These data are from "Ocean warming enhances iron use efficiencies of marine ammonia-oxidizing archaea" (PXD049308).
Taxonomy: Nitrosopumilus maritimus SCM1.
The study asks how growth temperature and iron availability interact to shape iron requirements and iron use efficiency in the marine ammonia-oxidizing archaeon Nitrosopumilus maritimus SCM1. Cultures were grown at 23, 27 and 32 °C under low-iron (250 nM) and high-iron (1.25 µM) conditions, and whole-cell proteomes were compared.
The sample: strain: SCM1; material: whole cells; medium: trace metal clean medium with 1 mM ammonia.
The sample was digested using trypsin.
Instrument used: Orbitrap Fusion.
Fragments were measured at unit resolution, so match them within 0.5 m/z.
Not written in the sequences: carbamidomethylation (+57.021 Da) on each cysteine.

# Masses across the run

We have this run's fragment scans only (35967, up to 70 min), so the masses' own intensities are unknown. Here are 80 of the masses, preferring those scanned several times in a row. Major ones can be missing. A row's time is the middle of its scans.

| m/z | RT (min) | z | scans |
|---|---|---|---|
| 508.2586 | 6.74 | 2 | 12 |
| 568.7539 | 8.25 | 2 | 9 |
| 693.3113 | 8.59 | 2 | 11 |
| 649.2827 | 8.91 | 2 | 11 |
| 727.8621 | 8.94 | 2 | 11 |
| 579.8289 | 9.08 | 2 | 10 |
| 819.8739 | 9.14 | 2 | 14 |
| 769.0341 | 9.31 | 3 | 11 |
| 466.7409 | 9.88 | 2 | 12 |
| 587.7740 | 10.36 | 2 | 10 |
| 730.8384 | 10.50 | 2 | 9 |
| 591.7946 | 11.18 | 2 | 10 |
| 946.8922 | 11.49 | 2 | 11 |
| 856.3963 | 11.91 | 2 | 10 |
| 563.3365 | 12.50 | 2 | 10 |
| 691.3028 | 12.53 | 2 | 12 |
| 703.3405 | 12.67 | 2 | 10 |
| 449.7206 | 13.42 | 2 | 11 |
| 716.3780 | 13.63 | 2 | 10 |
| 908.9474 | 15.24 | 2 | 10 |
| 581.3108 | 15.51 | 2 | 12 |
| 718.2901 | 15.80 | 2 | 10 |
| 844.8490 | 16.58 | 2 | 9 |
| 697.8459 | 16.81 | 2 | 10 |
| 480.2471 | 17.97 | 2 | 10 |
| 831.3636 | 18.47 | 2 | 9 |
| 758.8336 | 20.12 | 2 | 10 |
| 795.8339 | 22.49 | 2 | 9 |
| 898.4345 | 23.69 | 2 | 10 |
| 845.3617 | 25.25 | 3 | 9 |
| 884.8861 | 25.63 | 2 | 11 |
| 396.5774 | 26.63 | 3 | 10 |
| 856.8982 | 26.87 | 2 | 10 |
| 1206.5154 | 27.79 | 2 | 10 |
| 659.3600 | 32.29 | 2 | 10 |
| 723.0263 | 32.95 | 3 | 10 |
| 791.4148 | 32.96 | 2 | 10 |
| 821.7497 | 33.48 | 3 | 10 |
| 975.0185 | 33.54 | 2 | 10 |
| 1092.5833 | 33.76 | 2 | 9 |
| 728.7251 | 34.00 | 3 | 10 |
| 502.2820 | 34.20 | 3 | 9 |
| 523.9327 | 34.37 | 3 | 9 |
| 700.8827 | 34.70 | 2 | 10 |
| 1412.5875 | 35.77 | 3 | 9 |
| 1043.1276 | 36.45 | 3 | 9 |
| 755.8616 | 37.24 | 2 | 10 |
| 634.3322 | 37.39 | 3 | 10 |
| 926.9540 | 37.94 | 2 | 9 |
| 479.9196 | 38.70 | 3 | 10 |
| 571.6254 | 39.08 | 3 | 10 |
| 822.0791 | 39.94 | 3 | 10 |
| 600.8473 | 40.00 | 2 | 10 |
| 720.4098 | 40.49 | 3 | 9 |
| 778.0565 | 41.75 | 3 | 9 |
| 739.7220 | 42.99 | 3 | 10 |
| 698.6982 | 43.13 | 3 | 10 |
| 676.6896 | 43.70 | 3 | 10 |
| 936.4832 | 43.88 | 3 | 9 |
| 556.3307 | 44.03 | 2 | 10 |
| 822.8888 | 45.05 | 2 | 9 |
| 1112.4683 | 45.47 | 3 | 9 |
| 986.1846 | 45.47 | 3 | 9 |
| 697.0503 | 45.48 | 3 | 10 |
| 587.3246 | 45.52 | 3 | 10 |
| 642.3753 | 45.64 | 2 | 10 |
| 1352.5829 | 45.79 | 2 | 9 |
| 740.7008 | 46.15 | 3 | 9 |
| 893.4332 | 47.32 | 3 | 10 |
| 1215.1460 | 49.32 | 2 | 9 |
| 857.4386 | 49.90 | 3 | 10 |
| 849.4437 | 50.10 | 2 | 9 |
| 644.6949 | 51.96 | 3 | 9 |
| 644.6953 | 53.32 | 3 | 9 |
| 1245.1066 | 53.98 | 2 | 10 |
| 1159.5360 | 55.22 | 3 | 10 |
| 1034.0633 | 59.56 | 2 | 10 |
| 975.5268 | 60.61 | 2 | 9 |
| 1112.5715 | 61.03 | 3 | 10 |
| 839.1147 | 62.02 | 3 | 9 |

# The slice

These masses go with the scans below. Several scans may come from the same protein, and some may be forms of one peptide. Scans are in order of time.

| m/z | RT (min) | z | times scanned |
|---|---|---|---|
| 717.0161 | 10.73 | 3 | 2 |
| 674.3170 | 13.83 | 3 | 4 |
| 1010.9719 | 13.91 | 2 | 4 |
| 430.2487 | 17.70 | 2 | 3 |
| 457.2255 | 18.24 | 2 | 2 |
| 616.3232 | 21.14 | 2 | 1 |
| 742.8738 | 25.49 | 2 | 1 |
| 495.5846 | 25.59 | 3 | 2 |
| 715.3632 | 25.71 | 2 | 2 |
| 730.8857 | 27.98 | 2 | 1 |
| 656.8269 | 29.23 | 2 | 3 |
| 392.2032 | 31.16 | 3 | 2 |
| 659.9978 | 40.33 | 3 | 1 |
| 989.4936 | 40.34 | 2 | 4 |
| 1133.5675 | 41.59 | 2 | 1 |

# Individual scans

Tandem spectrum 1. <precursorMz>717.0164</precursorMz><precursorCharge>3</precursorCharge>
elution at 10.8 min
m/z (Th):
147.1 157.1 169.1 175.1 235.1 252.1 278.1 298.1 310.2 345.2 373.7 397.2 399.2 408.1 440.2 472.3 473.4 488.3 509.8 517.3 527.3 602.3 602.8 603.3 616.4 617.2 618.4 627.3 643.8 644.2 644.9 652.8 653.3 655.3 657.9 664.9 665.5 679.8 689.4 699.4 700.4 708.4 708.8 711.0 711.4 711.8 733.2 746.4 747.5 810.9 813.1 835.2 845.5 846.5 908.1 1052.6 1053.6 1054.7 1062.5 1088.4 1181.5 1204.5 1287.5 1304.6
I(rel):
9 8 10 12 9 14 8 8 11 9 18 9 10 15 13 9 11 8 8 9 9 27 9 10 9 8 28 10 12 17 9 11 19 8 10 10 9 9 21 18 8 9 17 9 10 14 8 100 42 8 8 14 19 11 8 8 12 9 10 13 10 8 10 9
Match: VGDEKDEDEADTVGATTLRK
Probability correct: 99%
Source protein: DNA topoisomerase 1 (Nmar_1322, A9A2H9)
Peak annotations: 746.4 [y7], 747.5 [y7 isotope], 618.4 [y5], 602.3 [b11²⁺], 689.4 [y6], 845.5 [y8], 373.7 [y7²⁺], 644.2 [b6], 1088.4 [b10], 643.8 [b12-H2O²⁺], 652.8 [b12²⁺], 846.5 [y8 isotope], 627.3 [b6-NH3], 399.2 [y3-NH3], 711.0 [p-H2O³⁺], 147.1 [y1], 1304.6 [b12], 345.2 [y6²⁺], 517.3 [y4], 157.1 [b2], 810.9 [y15²⁺]

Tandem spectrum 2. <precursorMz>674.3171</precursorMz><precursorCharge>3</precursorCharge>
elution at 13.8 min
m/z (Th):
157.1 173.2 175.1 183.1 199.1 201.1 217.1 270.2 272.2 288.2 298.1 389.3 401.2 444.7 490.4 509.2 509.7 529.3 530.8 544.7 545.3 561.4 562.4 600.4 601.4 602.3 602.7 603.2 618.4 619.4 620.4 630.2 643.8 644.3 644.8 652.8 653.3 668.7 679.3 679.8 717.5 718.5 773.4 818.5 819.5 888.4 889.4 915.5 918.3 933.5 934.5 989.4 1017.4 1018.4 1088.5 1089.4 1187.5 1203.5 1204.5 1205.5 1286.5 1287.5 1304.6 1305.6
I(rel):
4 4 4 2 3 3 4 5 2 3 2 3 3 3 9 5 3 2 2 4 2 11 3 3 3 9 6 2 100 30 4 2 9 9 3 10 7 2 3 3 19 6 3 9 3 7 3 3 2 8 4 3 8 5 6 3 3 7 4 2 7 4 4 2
Compared with scan 1, the neutral mass is about 128.10 Da lighter. Recurring here: scan 1's b10, b11²⁺, b12 and b12²⁺. Shifted by that mass: scan 1's y4 to 389.3 (y3 here), y5 to 490.4 (y4 here), y6 to 561.4 (y5 here), y7 to 618.4 (y6 here), y8 to 717.5 (y7 here).
Match: VGDEKDEDEADTVGATTLR
Probability correct: 99%
Source protein: DNA topoisomerase 1 (Nmar_1322, A9A2H9)
Peak annotations: 618.4 [y6], 619.4 [y6 isotope], 717.5 [y7], 561.4 [y5], 652.8 [b12²⁺], 643.8 [b12-H2O²⁺], 818.5 [y8], 490.4 [y4], 602.3 [b11²⁺], 1017.4 [b9], 933.5 [y9], 1286.5 [b12-H2O], 1203.5 [b11], 888.4 [b8], 718.5 [y7 isotope], 1088.5 [b10], 1018.4 [b9 isotope], 509.2 [b9²⁺], 544.7 [b10²⁺], 175.1 [y1], 934.5 [y9 isotope], 1204.5 [b11 isotope], 1304.6 [b12], 773.4 [b7], 444.7 [b8²⁺], 389.3 [y3], 288.2 [y2], 1089.4 [b10 isotope], 889.4 [b8 isotope], 600.4 [y6-H2O], 819.5 [y8 isotope], 401.2 [b4], 562.4 [y5 isotope], 272.2 [b3], 1305.6 [b12 isotope], 529.3 [b5]

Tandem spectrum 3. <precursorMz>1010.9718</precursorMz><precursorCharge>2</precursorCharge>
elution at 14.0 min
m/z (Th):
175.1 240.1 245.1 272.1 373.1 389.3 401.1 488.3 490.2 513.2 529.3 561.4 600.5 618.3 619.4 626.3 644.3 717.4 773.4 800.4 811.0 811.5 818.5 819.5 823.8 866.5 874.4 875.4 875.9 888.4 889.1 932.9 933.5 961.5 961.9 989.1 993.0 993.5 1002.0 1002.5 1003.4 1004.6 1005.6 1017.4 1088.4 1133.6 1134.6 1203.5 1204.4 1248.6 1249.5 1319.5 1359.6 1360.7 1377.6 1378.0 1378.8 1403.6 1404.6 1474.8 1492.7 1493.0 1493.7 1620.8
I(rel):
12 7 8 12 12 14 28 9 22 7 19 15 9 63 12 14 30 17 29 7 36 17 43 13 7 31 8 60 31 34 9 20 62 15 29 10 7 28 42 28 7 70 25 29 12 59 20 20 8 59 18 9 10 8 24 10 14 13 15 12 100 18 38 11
Same neutral mass as scan 2, in a different charge state and at about the same time. Recurring here: that scan's y1, y3, y4, y5, y6, y7, y8 and y9.
Match: VGDEKDEDEADTVGATTLR
Probability correct: 99%
Source protein: DNA topoisomerase 1 (Nmar_1322, A9A2H9)
Peak annotations: 1492.7 [y14], 1004.6 [y10], 618.3 [y6], 933.5 [y9], 875.4 [y16²⁺], 1248.6 [y12], 1133.6 [y11], 818.5 [y8], 1002.0 [p-H2O²⁺], 811.0 [y15²⁺], 888.4 [b8], 866.5 [y16-H2O²⁺], 644.3 [b6], 773.4 [b7], 1017.4 [b9], 961.9 [y18²⁺], 401.1 [b4], 1005.6 [y10 isotope], 1377.6 [y13], 490.2 [y4], 1203.5 [b11], 1134.6 [y11 isotope], 932.9 [y17²⁺], 529.3 [b5], 1249.5 [y12 isotope], 717.4 [y7], 561.4 [y5], 389.3 [y3], 626.3 [b6-H2O], 1403.6 [b13], 819.5 [y8 isotope], 1088.4 [b10], 272.1 [b3], 175.1 [y1], 619.4 [y6 isotope], 1620.8 [y15], 1359.6 [y13-H2O], 1360.7 [y13-H2O isotope], 1204.4 [b11 isotope], 800.4 [y8-H2O]

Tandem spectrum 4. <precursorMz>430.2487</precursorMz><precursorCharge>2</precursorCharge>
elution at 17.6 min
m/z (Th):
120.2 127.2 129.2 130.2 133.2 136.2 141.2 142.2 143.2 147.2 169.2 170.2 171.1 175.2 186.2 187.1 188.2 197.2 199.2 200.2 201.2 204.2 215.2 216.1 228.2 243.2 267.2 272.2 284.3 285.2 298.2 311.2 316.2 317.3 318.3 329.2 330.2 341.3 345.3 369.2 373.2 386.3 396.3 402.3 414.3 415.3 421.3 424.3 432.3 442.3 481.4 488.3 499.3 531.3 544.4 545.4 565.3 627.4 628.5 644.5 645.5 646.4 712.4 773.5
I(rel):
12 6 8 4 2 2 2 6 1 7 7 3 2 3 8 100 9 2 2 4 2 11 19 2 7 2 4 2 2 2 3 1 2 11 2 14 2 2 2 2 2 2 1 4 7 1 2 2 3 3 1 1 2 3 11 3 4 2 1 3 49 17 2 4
Match: DVTLNLGK
Probability correct: 99%
Source protein: DNA topoisomerase 1 (Nmar_1322, A9A2H9)
Peak annotations: 187.1 [a2], 645.5 [y6], 215.2 [b2], 646.4 [y6 isotope], 544.4 [y5], 317.3 [y3], 204.2 [y2], 186.2 [y2-H2O], 129.2 [y1-H2O], 147.2 [y1], 414.3 [y4-NH3], 545.4 [y5 isotope], 298.2 [b3-H2O], 421.3 [p-H2O²⁺], 627.4 [y6-H2O], 316.2 [b3], 415.3 [y4-NH3 isotope]

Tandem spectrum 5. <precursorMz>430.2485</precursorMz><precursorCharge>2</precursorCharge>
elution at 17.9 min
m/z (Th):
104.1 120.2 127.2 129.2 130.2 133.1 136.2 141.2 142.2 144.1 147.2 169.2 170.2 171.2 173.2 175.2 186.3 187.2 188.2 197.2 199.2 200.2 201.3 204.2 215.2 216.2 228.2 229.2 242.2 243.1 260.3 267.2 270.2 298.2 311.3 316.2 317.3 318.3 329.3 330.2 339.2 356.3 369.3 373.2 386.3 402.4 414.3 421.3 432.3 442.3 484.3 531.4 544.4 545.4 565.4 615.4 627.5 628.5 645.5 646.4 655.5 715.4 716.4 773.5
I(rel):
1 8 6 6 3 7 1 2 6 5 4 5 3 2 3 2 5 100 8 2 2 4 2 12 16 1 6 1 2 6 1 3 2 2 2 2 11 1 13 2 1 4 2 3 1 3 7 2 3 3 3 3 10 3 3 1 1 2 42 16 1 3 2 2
Same precursor as scan 4 and at about the same time. Shared peaks include scan 4's b2, b3, y1, y2, y3, y5 and y6.
Match: DVTLNLGK
Probability correct: 99%
Source protein: DNA topoisomerase 1 (Nmar_1322, A9A2H9)
Peak annotations: 187.2 [a2], 645.5 [y6], 646.4 [y6 isotope], 215.2 [b2], 204.2 [y2], 317.3 [y3], 544.4 [y5], 414.3 [y4-NH3], 129.2 [y1-H2O], 186.3 [y2-H2O], 147.2 [y1], 545.4 [y5 isotope], 298.2 [b3-H2O], 316.2 [b3]

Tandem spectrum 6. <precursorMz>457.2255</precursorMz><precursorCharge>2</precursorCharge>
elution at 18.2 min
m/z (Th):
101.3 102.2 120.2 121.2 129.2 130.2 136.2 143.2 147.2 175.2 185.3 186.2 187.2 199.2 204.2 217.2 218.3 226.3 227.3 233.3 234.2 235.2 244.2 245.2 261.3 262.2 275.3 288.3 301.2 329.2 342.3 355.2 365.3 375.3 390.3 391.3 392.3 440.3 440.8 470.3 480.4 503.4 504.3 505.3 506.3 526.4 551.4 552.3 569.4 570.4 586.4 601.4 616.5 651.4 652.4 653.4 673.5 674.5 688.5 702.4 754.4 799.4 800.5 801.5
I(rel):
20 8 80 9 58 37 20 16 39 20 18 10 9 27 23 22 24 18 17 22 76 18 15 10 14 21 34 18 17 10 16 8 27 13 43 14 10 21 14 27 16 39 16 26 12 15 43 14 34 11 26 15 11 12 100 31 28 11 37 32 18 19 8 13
Match: NFTADFAK
Probability correct: 99%
Source protein: DNA topoisomerase 1 (Nmar_1322, A9A2H9)
Peak annotations: 652.4 [y6], 120.2 [imm F], 234.2 [a2], 129.2 [y1-H2O], 551.4 [y5], 147.2 [y1], 653.4 [y6 isotope], 365.3 [y3], 218.3 [y2], 262.2 [b2], 799.4 [y7], 480.4 [y4], 244.2 [b2-H2O], 552.3 [y5 isotope], 800.5 [y7 isotope]

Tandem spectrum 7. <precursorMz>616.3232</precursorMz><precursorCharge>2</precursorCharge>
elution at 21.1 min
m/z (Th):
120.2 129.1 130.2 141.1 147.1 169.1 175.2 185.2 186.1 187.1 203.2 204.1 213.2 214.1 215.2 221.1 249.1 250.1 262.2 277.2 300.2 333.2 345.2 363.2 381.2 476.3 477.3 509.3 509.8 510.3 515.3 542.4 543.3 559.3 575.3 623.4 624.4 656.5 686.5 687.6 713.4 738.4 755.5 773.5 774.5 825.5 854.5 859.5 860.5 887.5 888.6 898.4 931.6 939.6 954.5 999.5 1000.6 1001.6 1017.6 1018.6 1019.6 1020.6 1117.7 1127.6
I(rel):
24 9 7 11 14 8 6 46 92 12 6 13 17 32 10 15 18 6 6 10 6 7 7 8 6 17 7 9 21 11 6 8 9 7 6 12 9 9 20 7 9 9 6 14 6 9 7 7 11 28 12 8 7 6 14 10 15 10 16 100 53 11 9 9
Match: NVMNSPITIDK
Probability correct: 99%
Source protein: Signal transduction protein with CBS domains (Nmar_0164, A9A1T9)
Peak annotations: 1018.6 [y9], 186.1 [a2], 1019.6 [y9 isotope], 214.1 [b2], 887.5 [y8], 509.8 [y9²⁺], 686.5 [y6], 476.3 [y4], 1000.6 [y9-H2O], 147.1 [y1], 773.5 [y7], 888.6 [y8 isotope], 129.1 [y1-H2O], 738.4 [b7-H2O], 1117.7 [y10], 687.6 [y6 isotope], 345.2 [b3], 559.3 [y10²⁺], 477.3 [y4 isotope], 262.2 [y2], 755.5 [y7-H2O], 774.5 [y7 isotope]

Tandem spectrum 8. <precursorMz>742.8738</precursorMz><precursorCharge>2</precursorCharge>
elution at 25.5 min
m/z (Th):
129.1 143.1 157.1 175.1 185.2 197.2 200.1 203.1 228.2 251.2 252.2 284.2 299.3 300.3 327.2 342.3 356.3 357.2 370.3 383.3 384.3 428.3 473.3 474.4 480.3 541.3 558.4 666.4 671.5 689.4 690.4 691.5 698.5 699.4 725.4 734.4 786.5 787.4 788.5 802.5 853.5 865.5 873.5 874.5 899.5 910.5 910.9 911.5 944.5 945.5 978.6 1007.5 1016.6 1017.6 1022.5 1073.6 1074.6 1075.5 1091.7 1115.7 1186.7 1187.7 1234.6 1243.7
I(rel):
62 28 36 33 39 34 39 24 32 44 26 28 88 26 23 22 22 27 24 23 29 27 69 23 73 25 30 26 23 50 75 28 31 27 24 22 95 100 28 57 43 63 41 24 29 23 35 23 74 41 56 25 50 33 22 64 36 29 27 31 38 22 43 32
Match: LANLEAAIMCNHK
Probability correct: 99%
Source protein: DNA topoisomerase 1 (Nmar_1322, A9A2H9)
Peak annotations: 299.3 [b3], 944.5 [y8], 1073.6 [y9], 129.1 [y1-H2O], 802.5 [y6], 689.4 [y5], 873.5 [y7], 945.5 [y8 isotope], 185.2 [b2], 1186.7 [y10], 157.1 [a2], 1074.6 [y9 isotope], 558.4 [y4], 384.3 [a4], 284.2 [y2], 666.4 [b7-NH3], 541.3 [b5], 874.5 [y7 isotope], 910.5 [b9-NH3], 1187.7 [y10 isotope]

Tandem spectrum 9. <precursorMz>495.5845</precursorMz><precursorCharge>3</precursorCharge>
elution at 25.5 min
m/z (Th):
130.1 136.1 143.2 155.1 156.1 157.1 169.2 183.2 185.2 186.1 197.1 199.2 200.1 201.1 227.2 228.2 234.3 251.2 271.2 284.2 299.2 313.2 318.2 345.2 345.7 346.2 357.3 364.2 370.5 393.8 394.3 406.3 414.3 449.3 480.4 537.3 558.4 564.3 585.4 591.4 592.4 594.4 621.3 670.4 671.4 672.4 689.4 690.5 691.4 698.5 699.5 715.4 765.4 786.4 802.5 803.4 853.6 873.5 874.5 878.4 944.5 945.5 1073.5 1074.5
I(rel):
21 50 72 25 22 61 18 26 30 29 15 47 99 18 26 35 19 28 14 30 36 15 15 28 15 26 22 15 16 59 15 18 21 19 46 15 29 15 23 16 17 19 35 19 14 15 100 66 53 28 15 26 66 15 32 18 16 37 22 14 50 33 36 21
The same neutral mass as scan 8, at another charge and at about the same time. Shared peaks include that scan's b3, y2, y4, y5, y6, y7, y8 and y9.
Match: LANLEAAIMCNHK
Probability correct: 99%
Source protein: DNA topoisomerase 1 (Nmar_1322, A9A2H9)
Peak annotations: 689.4 [y5], 157.1 [a2], 944.5 [y8], 873.5 [y7], 1073.5 [y9], 299.2 [b3], 945.5 [y8 isotope], 802.5 [y6], 185.2 [b2], 284.2 [y2], 558.4 [y4], 345.2 [y5²⁺], 874.5 [y7 isotope], 1074.5 [y9 isotope], 803.4 [y6 isotope], 592.4 [b11-H2O²⁺], 672.4 [y5-NH3], 394.3 [b4-H2O], 537.3 [y9²⁺]

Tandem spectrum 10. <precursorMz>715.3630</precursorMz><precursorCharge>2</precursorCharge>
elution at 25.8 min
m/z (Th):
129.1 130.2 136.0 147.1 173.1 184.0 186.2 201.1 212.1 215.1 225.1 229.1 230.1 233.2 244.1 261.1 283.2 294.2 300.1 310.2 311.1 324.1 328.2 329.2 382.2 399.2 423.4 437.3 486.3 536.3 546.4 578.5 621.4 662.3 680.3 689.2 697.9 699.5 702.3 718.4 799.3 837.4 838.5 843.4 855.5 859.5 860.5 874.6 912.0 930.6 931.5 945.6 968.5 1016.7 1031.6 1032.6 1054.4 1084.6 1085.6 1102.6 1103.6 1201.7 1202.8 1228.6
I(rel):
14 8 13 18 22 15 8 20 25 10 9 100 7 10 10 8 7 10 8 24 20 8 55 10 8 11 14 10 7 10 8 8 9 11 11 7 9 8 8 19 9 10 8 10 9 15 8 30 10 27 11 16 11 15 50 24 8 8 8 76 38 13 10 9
Match: NNVATACYLIYK
Probability correct: 99%
Source protein: DNA topoisomerase 1 (Nmar_1322, A9A2H9)
Peak annotations: 229.1 [b2], 1102.6 [y9], 328.2 [b3], 1031.6 [y8], 1103.6 [y9 isotope], 930.6 [y7], 212.1 [b2-NH3], 310.2 [y2 or b3-H2O], 1032.6 [y8 isotope], 201.1 [a2], 147.1 [y1], 859.5 [y6], 423.4 [y3], 129.1 [y1-H2O], 1201.7 [y10], 136.0 [imm Y], 931.5 [y7 isotope], 399.2 [b4], 1202.8 [y10 isotope], 536.3 [y4], 699.5 [y5], 860.5 [y6 isotope], 1084.6 [y9-H2O], 382.2 [b4-NH3], 300.1 [a3]

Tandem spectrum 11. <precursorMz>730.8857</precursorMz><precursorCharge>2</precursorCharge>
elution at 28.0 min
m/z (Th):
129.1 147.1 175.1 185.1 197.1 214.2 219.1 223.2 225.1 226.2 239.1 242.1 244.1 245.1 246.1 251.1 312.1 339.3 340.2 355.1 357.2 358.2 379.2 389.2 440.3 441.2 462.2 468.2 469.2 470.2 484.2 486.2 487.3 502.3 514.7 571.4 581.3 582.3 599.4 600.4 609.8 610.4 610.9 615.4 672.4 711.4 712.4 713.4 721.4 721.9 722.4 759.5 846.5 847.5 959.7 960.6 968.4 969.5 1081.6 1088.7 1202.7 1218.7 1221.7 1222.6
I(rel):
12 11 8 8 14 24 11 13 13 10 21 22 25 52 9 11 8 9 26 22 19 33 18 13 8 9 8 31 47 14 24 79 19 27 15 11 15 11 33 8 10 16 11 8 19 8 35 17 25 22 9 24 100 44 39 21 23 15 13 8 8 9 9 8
Match: EENEISSGIITIR
Probability correct: 99%
Source protein: Signal transduction protein with CBS domains (Nmar_0164, A9A1T9)
Peak annotations: 846.5 [y8], 847.5 [y8 isotope], 959.7 [y9], 502.3 [y4 or b4], 484.2 [b4-H2O], 759.5 [y7], 355.1 [b3-H2O], 721.9 [p-H2O²⁺], 960.6 [y9 isotope], 672.4 [y6], 389.2 [y3], 1088.7 [y10], 175.1 [y1], 615.4 [y5 or b5], 1202.7 [y11]

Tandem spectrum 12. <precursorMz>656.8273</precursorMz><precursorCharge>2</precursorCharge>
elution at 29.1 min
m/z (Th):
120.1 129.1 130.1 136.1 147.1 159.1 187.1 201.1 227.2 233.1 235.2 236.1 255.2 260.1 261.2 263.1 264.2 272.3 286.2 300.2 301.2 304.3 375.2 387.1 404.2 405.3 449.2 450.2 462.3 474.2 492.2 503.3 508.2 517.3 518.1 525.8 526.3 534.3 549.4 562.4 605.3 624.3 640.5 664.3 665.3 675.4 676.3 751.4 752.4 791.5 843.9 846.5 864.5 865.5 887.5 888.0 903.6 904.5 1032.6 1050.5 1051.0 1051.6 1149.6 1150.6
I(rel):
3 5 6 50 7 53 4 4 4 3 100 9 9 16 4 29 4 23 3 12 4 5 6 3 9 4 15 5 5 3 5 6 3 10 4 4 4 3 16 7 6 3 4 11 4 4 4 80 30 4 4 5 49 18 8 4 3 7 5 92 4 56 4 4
Match: YVWLSDSSDLK
Probability correct: 99%
Source protein: DNA topoisomerase 1 (Nmar_1322, A9A2H9)
Peak annotations: 235.2 [a2], 1050.5 [y9], 751.4 [y7], 159.1 [imm W], 864.5 [y8], 752.4 [y7 isotope], 263.1 [b2], 865.5 [y8 isotope], 260.1 [y2], 549.4 [y5], 449.2 [b3], 664.3 [y6], 147.1 [y1], 562.4 [b4], 375.2 [y3], 130.1 [y1-NH3], 462.3 [y4], 450.2 [b3 isotope], 129.1 [y1-H2O], 1032.6 [y9-H2O], 846.5 [y8-H2O], 1149.6 [y10], 525.8 [y9²⁺], 665.3 [y6 isotope], 534.3 [a4]

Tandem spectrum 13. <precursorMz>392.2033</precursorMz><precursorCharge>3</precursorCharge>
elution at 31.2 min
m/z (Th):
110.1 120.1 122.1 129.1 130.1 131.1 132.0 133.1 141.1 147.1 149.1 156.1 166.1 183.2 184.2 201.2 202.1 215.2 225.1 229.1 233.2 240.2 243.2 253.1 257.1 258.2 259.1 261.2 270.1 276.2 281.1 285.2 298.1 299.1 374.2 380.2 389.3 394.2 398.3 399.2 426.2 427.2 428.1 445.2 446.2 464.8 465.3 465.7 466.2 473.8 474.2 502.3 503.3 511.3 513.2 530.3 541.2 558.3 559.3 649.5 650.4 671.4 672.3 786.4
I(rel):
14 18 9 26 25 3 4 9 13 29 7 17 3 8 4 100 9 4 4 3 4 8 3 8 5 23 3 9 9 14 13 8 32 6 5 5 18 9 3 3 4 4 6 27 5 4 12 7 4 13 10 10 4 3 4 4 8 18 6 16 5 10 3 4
Match: DICHFLLEK
Probability correct: 99%
Source protein: Signal transduction protein with CBS domains (Nmar_0164, A9A1T9)
Peak annotations: 201.2 [a2], 147.1 [y1], 129.1 [y1-H2O], 258.2 [y2-H2O], 120.1 [imm F], 389.3 [y3], 649.5 [y5], 110.1 [imm H], 276.2 [y2], 473.8 [y7²⁺], 502.3 [y4], 650.4 [y5 isotope], 503.3 [y4 isotope], 530.3 [y8²⁺], 229.1 [b2]

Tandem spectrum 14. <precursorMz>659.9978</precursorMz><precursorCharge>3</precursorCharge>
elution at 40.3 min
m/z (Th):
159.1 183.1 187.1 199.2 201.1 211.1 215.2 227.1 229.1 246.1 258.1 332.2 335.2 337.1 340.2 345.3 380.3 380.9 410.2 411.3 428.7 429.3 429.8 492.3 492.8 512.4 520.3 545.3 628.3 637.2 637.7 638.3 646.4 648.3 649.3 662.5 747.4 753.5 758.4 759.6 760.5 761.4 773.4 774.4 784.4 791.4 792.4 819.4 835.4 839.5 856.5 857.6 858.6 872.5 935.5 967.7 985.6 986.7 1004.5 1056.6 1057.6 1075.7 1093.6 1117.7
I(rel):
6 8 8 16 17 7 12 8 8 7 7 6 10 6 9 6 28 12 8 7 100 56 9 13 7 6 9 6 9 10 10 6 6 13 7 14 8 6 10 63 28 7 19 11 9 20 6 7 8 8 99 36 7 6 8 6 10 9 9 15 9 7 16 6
Match: EVEVGNYMAEPPGIFIGR
Probability correct: 99%
Source protein: DNA topoisomerase 1 (Nmar_1322, A9A2H9)
Peak annotations: 428.7 [y8²⁺], 856.5 [y8], 759.6 [y7], 857.6 [y8 isotope], 760.5 [y7 isotope], 380.3 [y7²⁺], 791.4 [b7], 773.4 [b7-H2O], 201.1 [a2], 1056.6 [y10], 662.5 [y6], 492.3 [y4], 215.2 [y2-NH3], 985.6 [y9], 1057.6 [y10 isotope], 628.3 [b6], 340.2 [b3-H2O], 229.1 [b2], 839.5 [y8-NH3], 211.1 [b2-H2O], 792.4 [b7 isotope], 345.3 [y3], 967.7 [y9-H2O]

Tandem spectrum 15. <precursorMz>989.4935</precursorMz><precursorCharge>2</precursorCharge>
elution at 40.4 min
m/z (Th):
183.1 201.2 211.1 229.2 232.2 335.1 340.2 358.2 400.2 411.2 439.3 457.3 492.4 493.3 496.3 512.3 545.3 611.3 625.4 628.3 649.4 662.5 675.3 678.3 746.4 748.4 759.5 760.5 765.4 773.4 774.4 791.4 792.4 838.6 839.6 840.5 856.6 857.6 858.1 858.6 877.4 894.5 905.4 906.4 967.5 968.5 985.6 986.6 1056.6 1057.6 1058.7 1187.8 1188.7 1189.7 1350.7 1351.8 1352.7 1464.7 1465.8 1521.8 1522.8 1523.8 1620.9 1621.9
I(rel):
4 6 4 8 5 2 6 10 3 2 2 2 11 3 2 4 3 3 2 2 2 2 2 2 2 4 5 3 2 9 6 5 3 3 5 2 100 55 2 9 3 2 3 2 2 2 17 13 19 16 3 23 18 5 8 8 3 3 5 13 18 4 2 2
Same neutral mass as scan 14, at another charge and at about the same time. The peaks in common include that scan's b6, b7, y4, y6, y7, y8, y9 and y10.
Match: EVEVGNYMAEPPGIFIGR
Probability correct: 99%
Source protein: DNA topoisomerase 1 (Nmar_1322, A9A2H9)
Peak annotations: 856.6 [y8], 857.6 [y8 isotope], 1187.8 [y11], 1056.6 [y10], 1188.7 [y11 isotope], 985.6 [y9], 1521.8 [y14], 986.6 [y9 isotope], 492.4 [y4], 358.2 [b3], 773.4 [b7-H2O], 1351.8 [y12 isotope], 1350.7 [y12], 229.2 [b2], 201.2 [a2], 340.2 [b3-H2O], 839.6 [y8-NH3], 791.4 [b7], 759.5 [y7], 232.2 [y2], 211.1 [b2-H2O], 611.3 [b6-NH3], 1464.7 [y13], 792.4 [b7 isotope], 905.4 [b8-NH3], 760.5 [y7 isotope], 838.6 [y8-H2O], 968.5 [y9-NH3], 457.3 [b4], 439.3 [b4-H2O], 840.5 [y8-NH3 isotope], 1620.9 [y15], 906.4 [b8-NH3 isotope], 628.3 [b6], 1621.9 [y15 isotope], 662.5 [y6], 496.3 [b5-H2O], 967.5 [y9-H2O], 894.5 [a8]

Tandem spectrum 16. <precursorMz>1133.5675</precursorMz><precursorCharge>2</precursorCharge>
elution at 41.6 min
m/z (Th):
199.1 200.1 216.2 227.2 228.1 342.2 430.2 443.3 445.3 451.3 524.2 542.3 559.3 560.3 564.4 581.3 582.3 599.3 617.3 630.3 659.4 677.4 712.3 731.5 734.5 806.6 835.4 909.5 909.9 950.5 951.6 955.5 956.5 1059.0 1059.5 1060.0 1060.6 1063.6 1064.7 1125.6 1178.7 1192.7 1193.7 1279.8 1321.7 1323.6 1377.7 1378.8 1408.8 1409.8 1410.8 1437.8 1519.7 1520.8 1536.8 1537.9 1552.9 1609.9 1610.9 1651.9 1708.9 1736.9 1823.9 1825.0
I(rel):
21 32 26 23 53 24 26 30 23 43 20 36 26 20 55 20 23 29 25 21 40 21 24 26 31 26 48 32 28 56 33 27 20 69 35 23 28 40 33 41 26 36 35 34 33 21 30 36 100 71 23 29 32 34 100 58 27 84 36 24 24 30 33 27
Match: NLNTSSIQSEELDTGLLFER
Probability correct: 99%
Source protein: Signal transduction protein with CBS domains (Nmar_0164, A9A1T9)
Peak annotations: 1536.8 [y13], 1408.8 [y12], 1409.8 [y12 isotope], 1537.9 [y13 isotope], 950.5 [y8], 564.4 [y4], 228.1 [b2], 835.4 [y7], 451.3 [y3], 1063.6 [y9], 659.4 [y5-H2O], 1192.7 [y10], 951.6 [y8 isotope], 1321.7 [y11], 1823.9 [y16], 1064.7 [y9 isotope], 200.1 [a2], 734.5 [y6], 443.3 [b4], 1736.9 [y15], 599.3 [b6-H2O], 1825.0 [y16 isotope], 617.3 [b6], 712.3 [b7-H2O], 342.2 [b3], 677.4 [y5]

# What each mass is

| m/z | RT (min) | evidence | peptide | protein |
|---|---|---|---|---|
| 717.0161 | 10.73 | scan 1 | VGDEKDEDEADTVGATTLRK | DNA topoisomerase 1 (A9A2H9) |
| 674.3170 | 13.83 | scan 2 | VGDEKDEDEADTVGATTLR | DNA topoisomerase 1 (A9A2H9) |
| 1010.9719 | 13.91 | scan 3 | VGDEKDEDEADTVGATTLR | DNA topoisomerase 1 (A9A2H9) |
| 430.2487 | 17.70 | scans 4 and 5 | DVTLNLGK | DNA topoisomerase 1 (A9A2H9) |
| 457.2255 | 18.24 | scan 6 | NFTADFAK | DNA topoisomerase 1 (A9A2H9) |
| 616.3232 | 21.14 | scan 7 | NVMNSPITIDK | Signal transduction protein with CBS domains (A9A1T9) |
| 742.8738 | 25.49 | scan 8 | LANLEAAIMCNHK | DNA topoisomerase 1 (A9A2H9) |
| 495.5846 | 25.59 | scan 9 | LANLEAAIMCNHK | DNA topoisomerase 1 (A9A2H9) |
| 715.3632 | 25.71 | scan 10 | NNVATACYLIYK | DNA topoisomerase 1 (A9A2H9) |
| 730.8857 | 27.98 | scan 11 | EENEISSGIITIR | Signal transduction protein with CBS domains (A9A1T9) |
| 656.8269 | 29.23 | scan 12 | YVWLSDSSDLK | DNA topoisomerase 1 (A9A2H9) |
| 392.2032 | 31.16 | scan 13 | DICHFLLEK | Signal transduction protein with CBS domains (A9A1T9) |
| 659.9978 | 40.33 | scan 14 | EVEVGNYMAEPPGIFIGR | DNA topoisomerase 1 (A9A2H9) |
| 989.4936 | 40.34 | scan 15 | EVEVGNYMAEPPGIFIGR | DNA topoisomerase 1 (A9A2H9) |
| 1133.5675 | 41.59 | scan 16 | NLNTSSIQSEELDTGLLFER | Signal transduction protein with CBS domains (A9A1T9) |

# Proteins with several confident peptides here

- Scans 1, 2, 3, 4, 5, 6, 8, 9, 10, 12, 14 and 15: 8 peptides of DNA topoisomerase 1 (Nmar_1322, A9A2H9). These scans cover residues 61-68, 133-150, 167-174, 208-218, 253-264, 269-288 and 398-410 of its 551 residues.
- Scans 7, 11, 13 and 16: 4 peptides of Signal transduction protein with CBS domains (Nmar_0164, A9A1T9). These scans cover residues 6-16, 51-59, 165-177 and 186-205 of its 274 residues.